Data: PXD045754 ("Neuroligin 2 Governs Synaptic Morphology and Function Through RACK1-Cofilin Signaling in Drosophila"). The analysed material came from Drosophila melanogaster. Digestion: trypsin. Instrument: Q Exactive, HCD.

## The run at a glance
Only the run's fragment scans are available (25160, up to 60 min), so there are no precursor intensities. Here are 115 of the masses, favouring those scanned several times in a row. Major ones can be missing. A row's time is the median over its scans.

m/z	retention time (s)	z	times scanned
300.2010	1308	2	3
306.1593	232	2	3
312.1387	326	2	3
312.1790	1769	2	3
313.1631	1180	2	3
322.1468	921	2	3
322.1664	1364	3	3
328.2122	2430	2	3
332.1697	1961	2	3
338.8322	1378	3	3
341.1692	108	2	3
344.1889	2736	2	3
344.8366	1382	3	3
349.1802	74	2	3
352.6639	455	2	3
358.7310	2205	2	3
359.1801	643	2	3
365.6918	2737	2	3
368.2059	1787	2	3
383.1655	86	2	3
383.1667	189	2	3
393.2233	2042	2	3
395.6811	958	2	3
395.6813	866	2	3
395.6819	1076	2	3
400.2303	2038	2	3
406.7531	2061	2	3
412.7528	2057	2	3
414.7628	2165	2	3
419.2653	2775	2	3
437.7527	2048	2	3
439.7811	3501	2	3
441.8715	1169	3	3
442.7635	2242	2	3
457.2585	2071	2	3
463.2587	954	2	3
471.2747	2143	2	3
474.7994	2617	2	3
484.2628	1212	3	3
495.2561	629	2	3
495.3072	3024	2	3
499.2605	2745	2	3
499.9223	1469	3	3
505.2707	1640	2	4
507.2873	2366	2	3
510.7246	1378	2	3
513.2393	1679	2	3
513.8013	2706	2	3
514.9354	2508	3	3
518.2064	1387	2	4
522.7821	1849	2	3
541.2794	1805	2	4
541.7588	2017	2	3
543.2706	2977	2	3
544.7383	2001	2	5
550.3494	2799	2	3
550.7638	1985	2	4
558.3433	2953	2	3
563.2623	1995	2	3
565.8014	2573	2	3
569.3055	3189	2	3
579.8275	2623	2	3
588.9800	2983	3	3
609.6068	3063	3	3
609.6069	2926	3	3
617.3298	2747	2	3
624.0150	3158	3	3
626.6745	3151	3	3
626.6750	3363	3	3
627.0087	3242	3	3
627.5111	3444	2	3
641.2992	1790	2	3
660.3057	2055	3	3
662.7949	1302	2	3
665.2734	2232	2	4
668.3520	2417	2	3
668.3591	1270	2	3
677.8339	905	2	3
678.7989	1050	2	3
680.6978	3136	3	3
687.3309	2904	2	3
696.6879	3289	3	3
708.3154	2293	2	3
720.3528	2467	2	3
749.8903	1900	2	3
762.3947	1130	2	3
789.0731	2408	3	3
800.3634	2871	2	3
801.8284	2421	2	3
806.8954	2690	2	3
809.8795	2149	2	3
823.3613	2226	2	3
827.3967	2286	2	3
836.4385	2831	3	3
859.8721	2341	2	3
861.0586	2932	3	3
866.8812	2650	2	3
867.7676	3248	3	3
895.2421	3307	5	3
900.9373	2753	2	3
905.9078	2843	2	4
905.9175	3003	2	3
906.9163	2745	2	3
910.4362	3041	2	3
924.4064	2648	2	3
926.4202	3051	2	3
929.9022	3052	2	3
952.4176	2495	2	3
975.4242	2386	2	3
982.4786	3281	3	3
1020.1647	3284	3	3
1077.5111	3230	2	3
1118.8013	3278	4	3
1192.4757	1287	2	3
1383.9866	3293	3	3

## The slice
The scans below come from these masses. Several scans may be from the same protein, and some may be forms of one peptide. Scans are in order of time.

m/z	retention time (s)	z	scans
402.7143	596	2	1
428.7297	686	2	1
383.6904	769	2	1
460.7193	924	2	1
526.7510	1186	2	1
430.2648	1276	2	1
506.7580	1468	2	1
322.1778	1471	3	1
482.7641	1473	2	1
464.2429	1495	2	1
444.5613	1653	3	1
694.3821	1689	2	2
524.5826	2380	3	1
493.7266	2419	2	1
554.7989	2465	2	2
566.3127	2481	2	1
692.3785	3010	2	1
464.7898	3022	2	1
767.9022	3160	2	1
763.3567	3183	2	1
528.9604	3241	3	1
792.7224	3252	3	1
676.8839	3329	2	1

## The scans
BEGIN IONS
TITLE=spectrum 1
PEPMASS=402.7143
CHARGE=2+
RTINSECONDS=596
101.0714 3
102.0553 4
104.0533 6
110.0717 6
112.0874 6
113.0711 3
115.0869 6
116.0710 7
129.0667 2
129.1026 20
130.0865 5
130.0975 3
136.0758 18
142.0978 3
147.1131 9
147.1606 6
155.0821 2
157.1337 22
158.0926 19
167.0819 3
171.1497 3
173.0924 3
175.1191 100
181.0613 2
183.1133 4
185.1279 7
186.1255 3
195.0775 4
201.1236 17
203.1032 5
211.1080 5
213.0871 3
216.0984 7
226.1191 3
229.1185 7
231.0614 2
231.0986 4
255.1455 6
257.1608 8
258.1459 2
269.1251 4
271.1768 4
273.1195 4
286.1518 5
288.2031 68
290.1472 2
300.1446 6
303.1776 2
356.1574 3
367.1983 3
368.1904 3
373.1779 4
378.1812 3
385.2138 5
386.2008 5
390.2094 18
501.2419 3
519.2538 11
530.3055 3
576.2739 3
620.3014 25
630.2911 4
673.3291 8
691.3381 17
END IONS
Fragment assignments: 175.1191 = y1, 303.1776 = y2, 390.2094 = y3, 519.2538 = y4, 620.3014 = y5, 691.3381 = y6, 185.1279 = b2, 158.0926 = y1-NH3, 286.1518 = y2-NH3, 501.2419 = y4-H2O, 673.3291 = y6-H2O, 157.1337 = a2, 155.0821 = AT-H2O internal, 173.0924 = AT internal, 203.1032 = TE-CO internal, 213.0871 = TE-H2O internal, 216.0984 = SQ internal, 231.0986 = TE internal, 101.0714 = Q immonium, 102.0553 = E immonium, 112.0874 = R-NH3 immonium
Putative peptide: LATESQR, firm

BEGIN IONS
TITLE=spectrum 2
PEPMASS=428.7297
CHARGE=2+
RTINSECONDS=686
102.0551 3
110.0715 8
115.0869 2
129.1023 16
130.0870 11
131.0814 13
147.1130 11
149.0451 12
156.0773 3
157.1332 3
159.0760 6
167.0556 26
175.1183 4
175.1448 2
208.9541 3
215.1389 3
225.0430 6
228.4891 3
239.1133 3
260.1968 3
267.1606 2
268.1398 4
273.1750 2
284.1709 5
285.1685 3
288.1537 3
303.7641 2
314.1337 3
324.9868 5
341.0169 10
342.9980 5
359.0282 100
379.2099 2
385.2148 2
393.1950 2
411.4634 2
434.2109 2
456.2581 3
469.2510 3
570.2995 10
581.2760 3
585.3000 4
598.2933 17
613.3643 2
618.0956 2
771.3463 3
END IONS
Fragment assignments: 147.1130 = y1, 284.1709 = y2, 385.2148 = y3, 456.2581 = y4, 585.3000 = y5, 159.0760 = b2, 129.1023 = y1-H2O, 130.0870 = y1-NH3, 131.0814 = a2, 102.0551 = E immonium, 110.0715 = H immonium
Putative peptide: SALEATHK, firm

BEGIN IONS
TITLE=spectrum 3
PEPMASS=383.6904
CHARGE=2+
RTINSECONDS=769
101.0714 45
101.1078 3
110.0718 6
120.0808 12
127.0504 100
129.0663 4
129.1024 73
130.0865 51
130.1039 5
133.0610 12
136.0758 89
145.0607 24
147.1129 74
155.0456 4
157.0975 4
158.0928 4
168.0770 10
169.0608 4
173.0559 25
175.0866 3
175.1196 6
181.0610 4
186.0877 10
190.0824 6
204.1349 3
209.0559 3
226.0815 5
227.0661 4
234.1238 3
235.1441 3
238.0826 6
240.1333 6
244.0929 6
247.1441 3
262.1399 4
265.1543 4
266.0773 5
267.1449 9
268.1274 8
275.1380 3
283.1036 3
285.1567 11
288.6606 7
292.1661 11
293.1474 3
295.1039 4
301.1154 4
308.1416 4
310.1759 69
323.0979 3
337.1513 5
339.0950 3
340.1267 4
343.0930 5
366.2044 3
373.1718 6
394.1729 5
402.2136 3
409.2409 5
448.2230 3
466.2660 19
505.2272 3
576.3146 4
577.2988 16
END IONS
Fragment assignments: 147.1129 = y1, 310.1759 = y2, 409.2409 = y3, 466.2660 = y4, 173.0559 = b2, 301.1154 = b3, 129.1024 = y1-H2O, 130.0865 = y1-NH3, 292.1661 = y2-H2O, 293.1474 = y2-NH3, 577.2988 = y5-NH3, 155.0456 = b2-H2O, 283.1036 = b3-H2O, 340.1267 = b4-H2O, 145.0607 = a2, 157.0975 = GV internal, 158.0928 = QG-CO internal, 186.0877 = QG internal, 244.0929 = DQ internal, 285.1567 = QGV internal, 101.0714 = Q immonium, 101.1078 = K immonium, 136.0758 = Y immonium, 130.1039 = y1-H2O isotope
Putative peptide: GDQGVYK, firm

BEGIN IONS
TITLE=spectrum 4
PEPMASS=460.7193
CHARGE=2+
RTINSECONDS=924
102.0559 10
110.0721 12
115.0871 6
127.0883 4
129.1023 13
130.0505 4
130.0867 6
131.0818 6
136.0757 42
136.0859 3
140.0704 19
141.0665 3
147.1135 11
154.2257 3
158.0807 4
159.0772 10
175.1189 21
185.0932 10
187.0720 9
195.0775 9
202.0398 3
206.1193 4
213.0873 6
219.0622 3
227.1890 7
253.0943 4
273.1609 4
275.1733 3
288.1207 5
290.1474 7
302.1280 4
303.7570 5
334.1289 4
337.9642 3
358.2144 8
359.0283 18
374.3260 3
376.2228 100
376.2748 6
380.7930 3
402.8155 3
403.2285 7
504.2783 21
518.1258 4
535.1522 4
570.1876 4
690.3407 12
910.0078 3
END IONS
Fragment assignments: 175.1189 = y1, 290.1474 = y2, 403.2285 = y3, 504.2783 = y4, 690.3407 = y6, 288.1207 = b3, 213.0873 = b2-H2O, 102.0559 = a1
Putative peptide: ETGETLDR, firm

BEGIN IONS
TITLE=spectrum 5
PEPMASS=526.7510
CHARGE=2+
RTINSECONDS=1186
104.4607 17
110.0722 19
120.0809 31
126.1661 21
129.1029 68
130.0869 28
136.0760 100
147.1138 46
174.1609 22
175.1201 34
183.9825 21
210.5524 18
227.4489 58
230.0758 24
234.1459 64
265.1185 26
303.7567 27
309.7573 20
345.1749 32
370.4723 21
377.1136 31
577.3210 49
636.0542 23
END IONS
Fragment assignments: 147.1138 = y1, 234.1459 = y2, 577.3210 = y5, 230.0758 = b2, 377.1136 = b3, 129.1029 = y1-H2O, 130.0869 = y1-NH3, 345.1749 = y3-H2O
Putative peptide: NDM[Oxidation]VLTESK, firm

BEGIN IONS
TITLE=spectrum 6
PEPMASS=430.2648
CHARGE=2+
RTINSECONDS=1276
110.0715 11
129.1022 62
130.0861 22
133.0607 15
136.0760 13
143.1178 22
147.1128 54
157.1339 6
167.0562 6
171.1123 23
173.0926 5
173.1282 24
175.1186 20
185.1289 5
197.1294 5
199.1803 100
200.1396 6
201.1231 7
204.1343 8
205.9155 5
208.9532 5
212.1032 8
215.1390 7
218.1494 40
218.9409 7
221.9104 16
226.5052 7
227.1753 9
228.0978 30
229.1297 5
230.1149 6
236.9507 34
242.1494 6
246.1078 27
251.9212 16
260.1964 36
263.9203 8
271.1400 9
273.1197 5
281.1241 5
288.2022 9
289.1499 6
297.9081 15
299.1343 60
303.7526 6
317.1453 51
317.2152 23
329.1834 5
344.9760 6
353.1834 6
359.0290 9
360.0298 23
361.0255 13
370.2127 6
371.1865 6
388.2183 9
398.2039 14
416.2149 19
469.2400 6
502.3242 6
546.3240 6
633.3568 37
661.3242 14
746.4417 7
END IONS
Fragment assignments: 147.1128 = y1, 218.1494 = y2, 317.2152 = y3, 546.3240 = y6, 633.3568 = y7, 746.4417 = y8, 227.1753 = b2, 129.1022 = y1-H2O, 130.0861 = y1-NH3, 200.1396 = y2-H2O, 201.1231 = y2-NH3, 199.1803 = a2, 212.1032 = GTA-H2O internal, 228.0978 = SGT-H2O internal, 230.1149 = GTA internal, 242.1494 = AVA internal, 246.1078 = SGT internal, 317.1453 = SGTA internal, 329.1834 = GTAV internal
Putative peptide: IISGTAVAK, firm

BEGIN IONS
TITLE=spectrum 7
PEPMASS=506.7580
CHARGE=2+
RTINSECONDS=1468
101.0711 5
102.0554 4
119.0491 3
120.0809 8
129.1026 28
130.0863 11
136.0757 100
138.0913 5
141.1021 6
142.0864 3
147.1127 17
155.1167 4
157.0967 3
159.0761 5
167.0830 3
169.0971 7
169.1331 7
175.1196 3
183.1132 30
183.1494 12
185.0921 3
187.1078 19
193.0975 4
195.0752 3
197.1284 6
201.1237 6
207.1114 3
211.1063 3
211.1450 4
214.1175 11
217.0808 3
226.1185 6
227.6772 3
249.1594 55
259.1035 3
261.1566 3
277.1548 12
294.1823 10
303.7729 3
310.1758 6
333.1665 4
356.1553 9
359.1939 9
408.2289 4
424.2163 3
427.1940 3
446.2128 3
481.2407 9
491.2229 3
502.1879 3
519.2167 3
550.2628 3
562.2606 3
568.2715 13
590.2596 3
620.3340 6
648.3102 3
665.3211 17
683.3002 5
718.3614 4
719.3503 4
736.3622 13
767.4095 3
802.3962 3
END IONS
Fragment assignments: 147.1127 = y1, 310.1758 = y2, 424.2163 = y3, 481.2407 = y4, 568.2715 = y5, 665.3211 = y6, 333.1665 = y6 2+, 736.3622 = y7, 277.1548 = b2, 129.1026 = y1-H2O, 130.0863 = y1-NH3, 550.2628 = y5-H2O, 249.1594 = a2, 141.1021 = AP-CO internal, 157.0967 = PS-CO internal, 167.0830 = PS-H2O internal, 169.0971 = AP internal, 185.0921 = PS internal, 259.1035 = SGN internal, 356.1553 = PSGN internal, 519.2167 = PSGNY internal, 136.0757 = Y immonium
Putative peptide: YIAPSGNYK, firm

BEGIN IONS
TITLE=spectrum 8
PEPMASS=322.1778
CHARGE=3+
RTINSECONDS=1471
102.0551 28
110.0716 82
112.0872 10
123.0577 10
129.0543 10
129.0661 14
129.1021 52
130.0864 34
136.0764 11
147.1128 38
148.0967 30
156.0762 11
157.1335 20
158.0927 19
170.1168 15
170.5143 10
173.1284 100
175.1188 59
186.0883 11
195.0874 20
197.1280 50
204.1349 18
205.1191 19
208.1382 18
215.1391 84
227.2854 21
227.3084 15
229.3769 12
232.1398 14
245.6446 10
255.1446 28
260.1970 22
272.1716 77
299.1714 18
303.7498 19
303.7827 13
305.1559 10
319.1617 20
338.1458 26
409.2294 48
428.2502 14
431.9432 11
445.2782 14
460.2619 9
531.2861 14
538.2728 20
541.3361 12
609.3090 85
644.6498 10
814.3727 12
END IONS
Fragment assignments: 175.1188 = y1, 272.1716 = y2, 409.2294 = y3, 205.1191 = y3 2+, 538.2728 = y4, 609.3090 = y5, 305.1559 = y5 2+, 158.0927 = y1-NH3, 255.1446 = y2-NH3, 215.1391 = a2, 338.1458 = AEH internal, 102.0551 = E immonium, 110.0716 = H immonium, 112.0872 = R-NH3 immonium
Putative peptide: LEIAEHPR, firm

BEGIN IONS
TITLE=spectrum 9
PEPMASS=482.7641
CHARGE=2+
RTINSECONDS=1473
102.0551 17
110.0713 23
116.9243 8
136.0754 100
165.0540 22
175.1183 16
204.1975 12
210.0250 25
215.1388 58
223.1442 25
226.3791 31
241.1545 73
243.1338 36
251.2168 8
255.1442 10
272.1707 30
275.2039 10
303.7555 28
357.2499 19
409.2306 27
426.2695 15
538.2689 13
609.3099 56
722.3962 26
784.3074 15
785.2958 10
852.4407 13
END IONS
The same neutral mass as scan 8, in a different charge state and at about the same time. Shared peaks include that scan's y1, y2, y3, y4 and y5.
Fragment assignments: 175.1183 = y1, 272.1707 = y2, 409.2306 = y3, 538.2689 = y4, 609.3099 = y5, 722.3962 = y6, 243.1338 = b2, 255.1442 = y2-NH3, 215.1388 = a2, 102.0551 = E immonium, 110.0713 = H immonium
Putative peptide: LEIAEHPR, firm

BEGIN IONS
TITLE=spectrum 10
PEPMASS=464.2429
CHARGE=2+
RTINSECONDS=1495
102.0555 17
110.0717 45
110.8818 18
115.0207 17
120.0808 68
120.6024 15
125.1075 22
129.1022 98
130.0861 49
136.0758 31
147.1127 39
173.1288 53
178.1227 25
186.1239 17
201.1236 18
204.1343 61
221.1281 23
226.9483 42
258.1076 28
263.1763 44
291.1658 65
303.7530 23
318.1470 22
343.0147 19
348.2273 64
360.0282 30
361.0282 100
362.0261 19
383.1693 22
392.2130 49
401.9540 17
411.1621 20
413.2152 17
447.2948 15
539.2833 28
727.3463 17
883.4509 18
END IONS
Fragment assignments: 147.1127 = y1, 204.1343 = y2, 291.1658 = y3, 392.2130 = y4, 539.2833 = y5, 201.1236 = b2, 129.1022 = y1-H2O, 130.0861 = y1-NH3, 186.1239 = y2-H2O, 173.1288 = a2, 120.0808 = F immonium
Putative peptide: LSSTFTSGK, firm

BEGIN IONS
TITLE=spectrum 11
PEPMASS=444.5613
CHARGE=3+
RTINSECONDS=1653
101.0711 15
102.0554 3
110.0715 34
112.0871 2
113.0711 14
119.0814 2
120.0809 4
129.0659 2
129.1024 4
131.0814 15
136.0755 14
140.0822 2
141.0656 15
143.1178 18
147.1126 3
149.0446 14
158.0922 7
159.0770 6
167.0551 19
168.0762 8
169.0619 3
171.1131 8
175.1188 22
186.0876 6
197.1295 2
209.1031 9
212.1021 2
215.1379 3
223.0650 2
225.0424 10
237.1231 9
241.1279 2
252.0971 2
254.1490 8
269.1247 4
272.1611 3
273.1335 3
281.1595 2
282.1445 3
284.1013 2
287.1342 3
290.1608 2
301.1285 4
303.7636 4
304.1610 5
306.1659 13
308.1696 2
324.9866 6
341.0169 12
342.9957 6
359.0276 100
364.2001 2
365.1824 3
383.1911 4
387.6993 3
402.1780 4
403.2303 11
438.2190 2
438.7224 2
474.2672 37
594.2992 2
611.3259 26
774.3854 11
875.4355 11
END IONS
Fragment assignments: 175.1188 = y1, 304.1610 = y2, 403.2303 = y3, 474.2672 = y4, 611.3259 = y5, 306.1659 = y5 2+, 774.3854 = y6, 387.6993 = y6 2+, 875.4355 = y7, 438.2190 = y7 2+, 159.0770 = b2, 287.1342 = b3, 158.0922 = y1-NH3, 594.2992 = y5-NH3, 141.0656 = b2-H2O, 269.1247 = b3-H2O, 131.0814 = a2, 143.1178 = GI-CO internal, 171.1131 = GI internal, 186.0876 = QG internal, 197.1295 = IT-H2O internal, 209.1031 = HA internal, 215.1379 = IT internal, 254.1490 = GIT-H2O internal, 272.1611 = GIT internal, 273.1335 = YH-CO internal, 301.1285 = YH internal, 308.1696 = HAV internal, 402.1780 = TYH internal, 101.0711 = Q immonium, 102.0554 = E immonium, 110.0715 = H immonium, 112.0871 = R-NH3 immonium, 136.0755 = Y immonium, 438.7224 = y7 2+ isotope
Putative peptide: GTQGITYHAVER, firm

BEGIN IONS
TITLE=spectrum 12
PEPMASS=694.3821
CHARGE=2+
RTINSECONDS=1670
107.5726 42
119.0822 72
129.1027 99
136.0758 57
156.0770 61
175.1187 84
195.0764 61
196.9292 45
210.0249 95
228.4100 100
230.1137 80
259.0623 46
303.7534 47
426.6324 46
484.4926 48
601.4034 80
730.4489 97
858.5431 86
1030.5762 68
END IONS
Fragment assignments: 175.1187 = y1, 601.4034 = y5, 730.4489 = y6, 858.5431 = y7, 1030.5762 = y9, 230.1137 = b2
Putative peptide: TQQGDKEILVTR, firm

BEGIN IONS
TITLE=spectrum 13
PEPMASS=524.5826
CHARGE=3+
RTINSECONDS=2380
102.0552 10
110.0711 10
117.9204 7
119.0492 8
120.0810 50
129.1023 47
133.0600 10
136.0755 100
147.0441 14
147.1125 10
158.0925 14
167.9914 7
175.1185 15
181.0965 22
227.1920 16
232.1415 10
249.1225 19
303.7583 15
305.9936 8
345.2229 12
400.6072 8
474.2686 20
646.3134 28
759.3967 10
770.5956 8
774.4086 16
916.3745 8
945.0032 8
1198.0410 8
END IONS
Fragment assignments: 175.1185 = y1, 232.1415 = y2, 345.2229 = y3, 474.2686 = y4, 646.3134 = y6, 759.3967 = y7, 158.0925 = y1-NH3, 102.0552 = E immonium, 136.0755 = Y immonium
Putative peptide: YQDKYDIGDELGR, firm

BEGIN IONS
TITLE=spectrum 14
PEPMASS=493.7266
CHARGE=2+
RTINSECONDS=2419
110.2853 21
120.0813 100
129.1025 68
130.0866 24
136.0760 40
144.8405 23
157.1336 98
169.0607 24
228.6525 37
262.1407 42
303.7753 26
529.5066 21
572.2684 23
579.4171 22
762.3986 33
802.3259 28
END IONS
Fragment assignments: 262.1407 = y2, 572.2684 = y4, 802.3259 = y6, 129.1025 = y1-H2O, 130.0866 = y1-NH3, 157.1336 = a2, 120.0813 = F immonium, 136.0760 = Y immonium
Putative peptide: ALDDFYDK, fair

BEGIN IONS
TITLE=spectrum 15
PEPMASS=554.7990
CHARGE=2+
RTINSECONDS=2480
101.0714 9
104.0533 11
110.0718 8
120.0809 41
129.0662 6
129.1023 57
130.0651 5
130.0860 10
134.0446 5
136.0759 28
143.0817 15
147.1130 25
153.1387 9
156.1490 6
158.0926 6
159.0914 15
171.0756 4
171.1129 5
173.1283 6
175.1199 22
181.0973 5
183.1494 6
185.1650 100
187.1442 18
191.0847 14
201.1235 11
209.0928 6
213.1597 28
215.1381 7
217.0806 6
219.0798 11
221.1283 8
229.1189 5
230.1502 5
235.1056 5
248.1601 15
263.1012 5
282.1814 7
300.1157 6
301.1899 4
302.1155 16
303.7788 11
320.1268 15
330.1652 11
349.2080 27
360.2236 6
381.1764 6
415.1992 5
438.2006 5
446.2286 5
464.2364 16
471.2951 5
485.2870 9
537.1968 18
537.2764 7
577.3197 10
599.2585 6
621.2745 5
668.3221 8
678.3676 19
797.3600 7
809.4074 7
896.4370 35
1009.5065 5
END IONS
Fragment assignments: 147.1130 = y1, 248.1601 = y2, 349.2080 = y3, 464.2364 = y4, 577.3197 = y5, 678.3676 = y6, 809.4074 = y7, 896.4370 = y8, 213.1597 = b2, 129.1023 = y1-H2O, 130.0860 = y1-NH3, 230.1502 = y2-H2O, 446.2286 = y4-H2O, 282.1814 = b3-H2O, 185.1650 = a2, 302.1155 = SMT-H2O internal, 320.1268 = SMT internal, 330.1652 = TLD internal, 104.0533 = M immonium
Putative peptide: VLSMTLDTTK, firm

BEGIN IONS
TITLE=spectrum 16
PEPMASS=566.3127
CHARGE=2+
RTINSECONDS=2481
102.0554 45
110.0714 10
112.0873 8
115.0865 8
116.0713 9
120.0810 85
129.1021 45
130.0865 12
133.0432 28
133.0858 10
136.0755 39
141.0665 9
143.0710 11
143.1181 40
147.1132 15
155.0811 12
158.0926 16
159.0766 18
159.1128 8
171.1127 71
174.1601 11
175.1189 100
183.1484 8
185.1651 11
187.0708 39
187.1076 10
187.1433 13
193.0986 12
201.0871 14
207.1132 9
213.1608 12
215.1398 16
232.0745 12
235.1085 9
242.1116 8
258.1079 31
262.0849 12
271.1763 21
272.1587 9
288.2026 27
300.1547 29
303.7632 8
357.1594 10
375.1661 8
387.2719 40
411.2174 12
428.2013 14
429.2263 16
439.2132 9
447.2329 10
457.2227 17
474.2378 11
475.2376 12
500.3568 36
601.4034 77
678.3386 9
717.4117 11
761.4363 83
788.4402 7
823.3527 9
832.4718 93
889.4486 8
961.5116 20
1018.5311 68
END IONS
Fragment assignments: 175.1189 = y1, 288.2026 = y2, 387.2719 = y3, 500.3568 = y4, 601.4034 = y5, 761.4363 = y6, 832.4718 = y7, 961.5116 = y8, 1018.5311 = y9, 171.1127 = b2, 300.1547 = b3, 158.0926 = y1-NH3, 271.1763 = y2-NH3, 143.1181 = a2, 272.1587 = a3, 159.0766 = GE-CO internal, 185.1651 = IV-CO internal, 187.0708 = GE internal, 187.1433 = TI-CO internal, 201.0871 = EA internal, 213.1608 = IV internal, 215.1398 = TI internal, 232.0745 = AC[Carbamidomethyl] internal, 258.1079 = GEA internal, 262.0849 = C[Carbamidomethyl]T internal, 474.2378 = C[Carbamidomethyl]TIV internal, 102.0554 = E immonium, 112.0873 = R-NH3 immonium, 133.0432 = C(cam) immonium
Putative peptide: LGEAC[Carbamidomethyl]TIVIR, firm

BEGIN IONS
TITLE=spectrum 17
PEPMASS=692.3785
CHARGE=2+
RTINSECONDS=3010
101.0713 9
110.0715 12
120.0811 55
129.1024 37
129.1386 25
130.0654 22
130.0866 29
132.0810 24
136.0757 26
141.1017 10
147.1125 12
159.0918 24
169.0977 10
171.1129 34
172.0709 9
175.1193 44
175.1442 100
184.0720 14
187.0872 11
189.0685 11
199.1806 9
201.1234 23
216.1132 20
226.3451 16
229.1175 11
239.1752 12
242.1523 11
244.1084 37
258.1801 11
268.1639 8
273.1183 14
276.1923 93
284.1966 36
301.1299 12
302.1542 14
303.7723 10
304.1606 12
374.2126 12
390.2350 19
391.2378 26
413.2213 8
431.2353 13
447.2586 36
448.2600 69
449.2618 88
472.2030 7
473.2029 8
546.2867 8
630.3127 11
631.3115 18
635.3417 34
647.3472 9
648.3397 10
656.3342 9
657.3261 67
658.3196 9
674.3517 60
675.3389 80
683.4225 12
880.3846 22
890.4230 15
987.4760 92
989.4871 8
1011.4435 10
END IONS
Fragment assignments: 175.1193 = y1, 304.1606 = y2, 546.2867 = y4, 675.3389 = y5, 890.4230 = y7, 987.4760 = y8, 171.1129 = b2, 284.1966 = b3, 657.3261 = y5-H2O, 101.0713 = Q immonium
Putative peptide: IGLIPSQELEER, firm

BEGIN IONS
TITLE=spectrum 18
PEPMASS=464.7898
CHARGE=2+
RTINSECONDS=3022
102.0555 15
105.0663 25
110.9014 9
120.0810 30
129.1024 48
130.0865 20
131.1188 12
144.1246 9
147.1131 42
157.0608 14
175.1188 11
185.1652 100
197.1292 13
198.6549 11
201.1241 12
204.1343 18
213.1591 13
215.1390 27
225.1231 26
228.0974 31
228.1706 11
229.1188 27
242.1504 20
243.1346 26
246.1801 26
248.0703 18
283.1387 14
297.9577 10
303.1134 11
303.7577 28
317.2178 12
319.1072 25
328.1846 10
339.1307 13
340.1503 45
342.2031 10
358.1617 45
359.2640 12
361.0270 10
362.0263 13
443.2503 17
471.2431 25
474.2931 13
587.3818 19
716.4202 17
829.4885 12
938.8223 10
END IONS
Fragment assignments: 147.1131 = y1, 246.1801 = y2, 359.2640 = y3, 474.2931 = y4, 587.3818 = y5, 716.4202 = y6, 829.4885 = y7, 213.1591 = b2, 342.2031 = b3, 129.1024 = y1-H2O, 130.0865 = y1-NH3, 228.1706 = y2-H2O, 185.1652 = a2, 328.1846 = DLV internal, 340.1503 = EID-H2O internal, 358.1617 = EID internal, 471.2431 = IEID internal, 102.0555 = E immonium
Putative peptide: VIEIDLVK, firm

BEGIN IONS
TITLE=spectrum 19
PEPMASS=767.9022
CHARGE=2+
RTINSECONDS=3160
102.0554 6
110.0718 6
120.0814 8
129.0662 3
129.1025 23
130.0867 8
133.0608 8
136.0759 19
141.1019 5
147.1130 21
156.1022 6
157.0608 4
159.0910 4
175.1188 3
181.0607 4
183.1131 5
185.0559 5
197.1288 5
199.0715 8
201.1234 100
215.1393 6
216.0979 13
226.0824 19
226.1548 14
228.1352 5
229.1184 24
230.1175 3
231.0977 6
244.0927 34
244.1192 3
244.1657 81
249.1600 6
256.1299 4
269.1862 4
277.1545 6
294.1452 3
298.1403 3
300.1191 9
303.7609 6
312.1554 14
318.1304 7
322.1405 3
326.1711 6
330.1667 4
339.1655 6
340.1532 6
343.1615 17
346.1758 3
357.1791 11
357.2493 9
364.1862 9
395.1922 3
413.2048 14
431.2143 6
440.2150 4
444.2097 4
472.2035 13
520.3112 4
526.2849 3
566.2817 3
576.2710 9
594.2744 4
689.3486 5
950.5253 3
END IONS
Fragment assignments: 147.1130 = y1, 244.1657 = y2, 357.2493 = y3, 520.3112 = y4, 950.5253 = y8, 229.1184 = b2, 343.1615 = b3, 472.2035 = b4, 129.1025 = y1-H2O, 130.0867 = y1-NH3, 226.1548 = y2-H2O, 201.1234 = a2, 444.2097 = a4, 197.1288 = LT-H2O internal, 215.1393 = LT internal, 216.0979 = NE-CO internal, 226.0824 = NE-H2O internal, 228.1352 = IN internal, 231.0977 = TE internal, 244.0927 = NE internal, 249.1600 = IY-CO internal, 277.1545 = IY internal, 300.1191 = TES-H2O internal, 312.1554 = ESI-H2O internal, 318.1304 = TES internal, 330.1667 = ESI internal, 339.1655 = INE-H2O internal, 346.1758 = SIY-H2O internal, 357.1791 = INE internal, 364.1862 = SIY internal, 431.2143 = LTES internal, 102.0554 = E immonium, 136.0759 = Y immonium
Putative peptide: DINELTESIYIPK, firm

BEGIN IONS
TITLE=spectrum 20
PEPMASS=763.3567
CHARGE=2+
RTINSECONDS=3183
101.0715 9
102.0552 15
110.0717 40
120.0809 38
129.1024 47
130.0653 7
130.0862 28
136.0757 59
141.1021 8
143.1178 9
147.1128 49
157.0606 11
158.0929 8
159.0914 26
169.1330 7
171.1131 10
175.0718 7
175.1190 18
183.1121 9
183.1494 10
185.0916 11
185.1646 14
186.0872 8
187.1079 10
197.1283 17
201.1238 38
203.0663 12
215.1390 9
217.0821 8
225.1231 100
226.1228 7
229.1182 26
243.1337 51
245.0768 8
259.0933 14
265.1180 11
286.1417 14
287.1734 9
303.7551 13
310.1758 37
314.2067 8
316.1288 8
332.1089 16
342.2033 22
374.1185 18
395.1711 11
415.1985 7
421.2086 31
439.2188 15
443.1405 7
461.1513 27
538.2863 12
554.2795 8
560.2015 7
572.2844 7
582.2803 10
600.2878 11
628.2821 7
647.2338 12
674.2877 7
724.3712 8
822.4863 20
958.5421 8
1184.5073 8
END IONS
Fragment assignments: 147.1128 = y1, 310.1758 = y2, 439.2188 = y3, 538.2863 = y4, 724.3712 = y5, 1184.5073 = y9, 243.1337 = b2, 342.2033 = b3, 129.1024 = y1-H2O, 130.0862 = y1-NH3, 421.2086 = y3-H2O, 225.1231 = b2-H2O, 102.0552 = a1, 215.1390 = a2, 314.2067 = a3, 175.0718 = SD-CO internal, 187.1079 = VS internal, 201.1238 = VE-CO internal, 203.0663 = SD internal, 217.0821 = DE-CO internal, 229.1182 = VE internal, 245.0768 = DE internal, 259.0933 = EE internal, 316.1288 = EW internal, 332.1089 = SDE internal, 374.1185 = DEE internal, 415.1985 = EWV internal, 461.1513 = SDEE internal, 560.2015 = DEEW internal, 136.0757 = Y immonium, 159.0914 = W immonium
Putative peptide: [Acetyl]-SLVSDEEWVEYK, firm

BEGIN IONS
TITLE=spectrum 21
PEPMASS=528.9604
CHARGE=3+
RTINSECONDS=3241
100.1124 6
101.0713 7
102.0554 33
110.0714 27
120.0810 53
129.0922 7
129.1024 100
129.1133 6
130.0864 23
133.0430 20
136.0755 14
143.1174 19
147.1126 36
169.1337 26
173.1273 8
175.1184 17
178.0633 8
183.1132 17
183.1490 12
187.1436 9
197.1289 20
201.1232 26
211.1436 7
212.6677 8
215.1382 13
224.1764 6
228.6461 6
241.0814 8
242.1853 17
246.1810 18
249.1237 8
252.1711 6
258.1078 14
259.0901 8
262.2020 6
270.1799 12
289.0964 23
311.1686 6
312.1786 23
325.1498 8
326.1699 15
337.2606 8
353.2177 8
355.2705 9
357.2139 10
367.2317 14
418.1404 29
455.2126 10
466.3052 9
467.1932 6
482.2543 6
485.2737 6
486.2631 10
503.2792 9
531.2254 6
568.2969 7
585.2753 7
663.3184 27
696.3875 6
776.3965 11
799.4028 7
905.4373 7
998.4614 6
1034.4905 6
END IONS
Fragment assignments: 147.1126 = y1, 246.1810 = y2, 503.2792 = y4, 663.3184 = y5, 776.3965 = y6, 905.4373 = y7, 1034.4905 = y8, 242.1853 = b2, 355.2705 = b3, 129.1024 = y1-H2O, 130.0864 = y1-NH3, 357.2139 = y3-H2O, 485.2737 = y4-H2O, 224.1764 = b2-H2O, 337.2606 = b3-H2O, 169.1337 = b3-H2O 2+, 326.1699 = PVE internal, 418.1404 = C[Carbamidomethyl]QE internal, 455.2126 = PVEE internal, 531.2254 = ELC[Carbamidomethyl]Q internal, 568.2969 = PVEEL internal, 101.0713 = Q immonium, 102.0554 = E immonium, 133.0430 = C(cam) immonium
Putative peptide: LKLPVEELC[Carbamidomethyl]QEVK, firm

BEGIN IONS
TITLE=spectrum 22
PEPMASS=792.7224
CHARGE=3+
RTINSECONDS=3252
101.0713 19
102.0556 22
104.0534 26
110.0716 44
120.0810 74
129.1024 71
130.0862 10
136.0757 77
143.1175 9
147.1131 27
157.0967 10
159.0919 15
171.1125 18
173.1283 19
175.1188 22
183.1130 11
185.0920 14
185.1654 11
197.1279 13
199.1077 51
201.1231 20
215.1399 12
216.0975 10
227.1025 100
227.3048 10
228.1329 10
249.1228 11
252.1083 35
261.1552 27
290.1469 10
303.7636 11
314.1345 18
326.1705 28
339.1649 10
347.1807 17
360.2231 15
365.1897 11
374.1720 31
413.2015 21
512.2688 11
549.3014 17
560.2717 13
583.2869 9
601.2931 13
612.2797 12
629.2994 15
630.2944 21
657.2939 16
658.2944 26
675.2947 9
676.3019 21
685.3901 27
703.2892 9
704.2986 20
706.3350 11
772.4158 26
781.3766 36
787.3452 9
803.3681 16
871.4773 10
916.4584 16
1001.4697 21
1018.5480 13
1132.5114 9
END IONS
Fragment assignments: 147.1131 = y1, 261.1552 = y2, 360.2231 = y3, 685.3901 = y6, 772.4158 = y7, 871.4773 = y8, 1018.5480 = y9, 252.1083 = b2, 365.1897 = b3, 781.3766 = b7, 1001.4697 = b9, 1132.5114 = b10, 129.1024 = y1-H2O, 130.0862 = y1-NH3, 347.1807 = b3-H2O, 314.1345 = SPE internal, 326.1705 = PEV internal, 374.1720 = PEF internal, 413.2015 = VSPE internal, 560.2717 = PEFVS internal, 102.0556 = E immonium, 104.0534 = M immonium, 110.0716 = H immonium, 120.0810 = F immonium, 136.0757 = Y immonium
Putative peptide: HNLSTLDYGMPEFVSPEVVNK, firm

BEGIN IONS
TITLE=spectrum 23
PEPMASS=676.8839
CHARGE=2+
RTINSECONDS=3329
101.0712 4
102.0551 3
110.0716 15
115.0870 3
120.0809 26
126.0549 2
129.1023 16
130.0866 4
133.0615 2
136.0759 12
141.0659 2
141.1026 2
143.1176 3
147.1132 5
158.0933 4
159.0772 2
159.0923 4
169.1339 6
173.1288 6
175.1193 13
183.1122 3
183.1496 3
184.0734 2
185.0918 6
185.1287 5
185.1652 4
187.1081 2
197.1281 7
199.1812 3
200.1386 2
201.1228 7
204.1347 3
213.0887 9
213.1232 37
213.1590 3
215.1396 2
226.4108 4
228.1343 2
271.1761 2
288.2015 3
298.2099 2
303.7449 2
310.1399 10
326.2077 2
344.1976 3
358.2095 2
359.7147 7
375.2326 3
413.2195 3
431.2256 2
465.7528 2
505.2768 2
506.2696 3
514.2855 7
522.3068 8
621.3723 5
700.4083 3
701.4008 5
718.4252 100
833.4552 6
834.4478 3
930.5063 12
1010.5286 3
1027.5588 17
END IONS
Fragment assignments: 175.1193 = y1, 288.2015 = y2, 375.2326 = y3, 522.3068 = y4, 621.3723 = y5, 718.4252 = y6, 359.7147 = y6 2+, 833.4552 = y7, 930.5063 = y8, 465.7528 = y8 2+, 1027.5588 = y9, 514.2855 = y9 2+, 213.1232 = b2, 326.2077 = b3, 158.0933 = y1-NH3, 271.1761 = y2-NH3, 358.2095 = y3-NH3, 505.2768 = y4-NH3, 700.4083 = y6-H2O, 701.4008 = y6-NH3, 1010.5286 = y9-NH3, 185.1287 = a2, 298.2099 = a3, 169.1339 = PV-CO internal, 173.1288 = SL-CO internal, 183.1122 = SL-H2O internal, 185.0918 = PD-CO internal, 185.1652 = VL-CO internal, 197.1281 = PV internal, 201.1228 = SL internal, 213.0887 = PD internal, 213.1590 = VL internal, 310.1399 = PPD internal, 344.1976 = PVF internal, 120.0809 = F immonium
Putative peptide: [Acetyl]-AVLPPDPVFSLR, firm

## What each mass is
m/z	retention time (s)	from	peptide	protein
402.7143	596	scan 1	LATESQR	Amph
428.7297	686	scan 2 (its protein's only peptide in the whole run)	SALEATHK	Fdh (rests on one peptide)
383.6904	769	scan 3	GDQGVYK	Obsc
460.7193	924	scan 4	ETGETLDR	Mpi
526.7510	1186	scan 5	NDM[Oxidation]VLTESK	Obsc
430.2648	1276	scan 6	IISGTAVAK	pug
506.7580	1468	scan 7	YIAPSGNYK	Vha68-2
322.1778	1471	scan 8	LEIAEHPR	Obsc
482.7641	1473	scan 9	LEIAEHPR	Obsc
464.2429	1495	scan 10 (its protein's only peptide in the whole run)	LSSTFTSGK	Cyp6a8 (or a close relative) (rests on one peptide)
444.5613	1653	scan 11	GTQGITYHAVER	Obsc
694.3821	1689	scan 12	TQQGDKEILVTR	Mpi
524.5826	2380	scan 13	YQDKYDIGDELGR	Obsc
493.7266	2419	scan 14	ALDDFYDK (uncertain)	Vha68-2, if the peptide is right
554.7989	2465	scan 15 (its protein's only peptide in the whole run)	VLSMTLDTTK	Prosalpha3 (rests on one peptide)
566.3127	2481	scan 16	LGEAC[Carbamidomethyl]TIVIR	CCT2
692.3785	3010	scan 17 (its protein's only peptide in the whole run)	IGLIPSQELEER	vari (rests on one peptide)
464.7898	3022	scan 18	VIEIDLVK	dlg1
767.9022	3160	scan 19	DINELTESIYIPK	Vha68-2
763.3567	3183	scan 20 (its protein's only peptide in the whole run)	[Acetyl]-SLVSDEEWVEYK	cer (rests on one peptide)
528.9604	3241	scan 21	LKLPVEELC[Carbamidomethyl]QEVK	Phgdh
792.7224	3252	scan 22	HNLSTLDYGMPEFVSPEVVNK	Obsc
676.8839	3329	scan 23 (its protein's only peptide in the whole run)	[Acetyl]-AVLPPDPVFSLR	betaG (rests on one peptide)

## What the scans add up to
- Scans 3, 5, 8, 9, 11, 13 and 22: 6 peptides of Protein Obscurin (Obsc, A8DYP0). These scans cover residues 2680-2686, 3061-3068, 3182-3206, 3336-3356 and 3690-3698 of its 4218 residues.
- Scans 4 and 12: 2 peptides of mannose-6-phosphate isomerase (Mpi, Q9VH77). These scans cover residues 57-64 and 346-357 of its 396 residues.
- Scans 7 and 19: 2 peptides of V-type proton ATPase catalytic subunit A isoform 2 (Vha68-2, Q27331). These scans cover residues 106-118 and 175-183 of its 614 residues. Scan 14 may belong here too.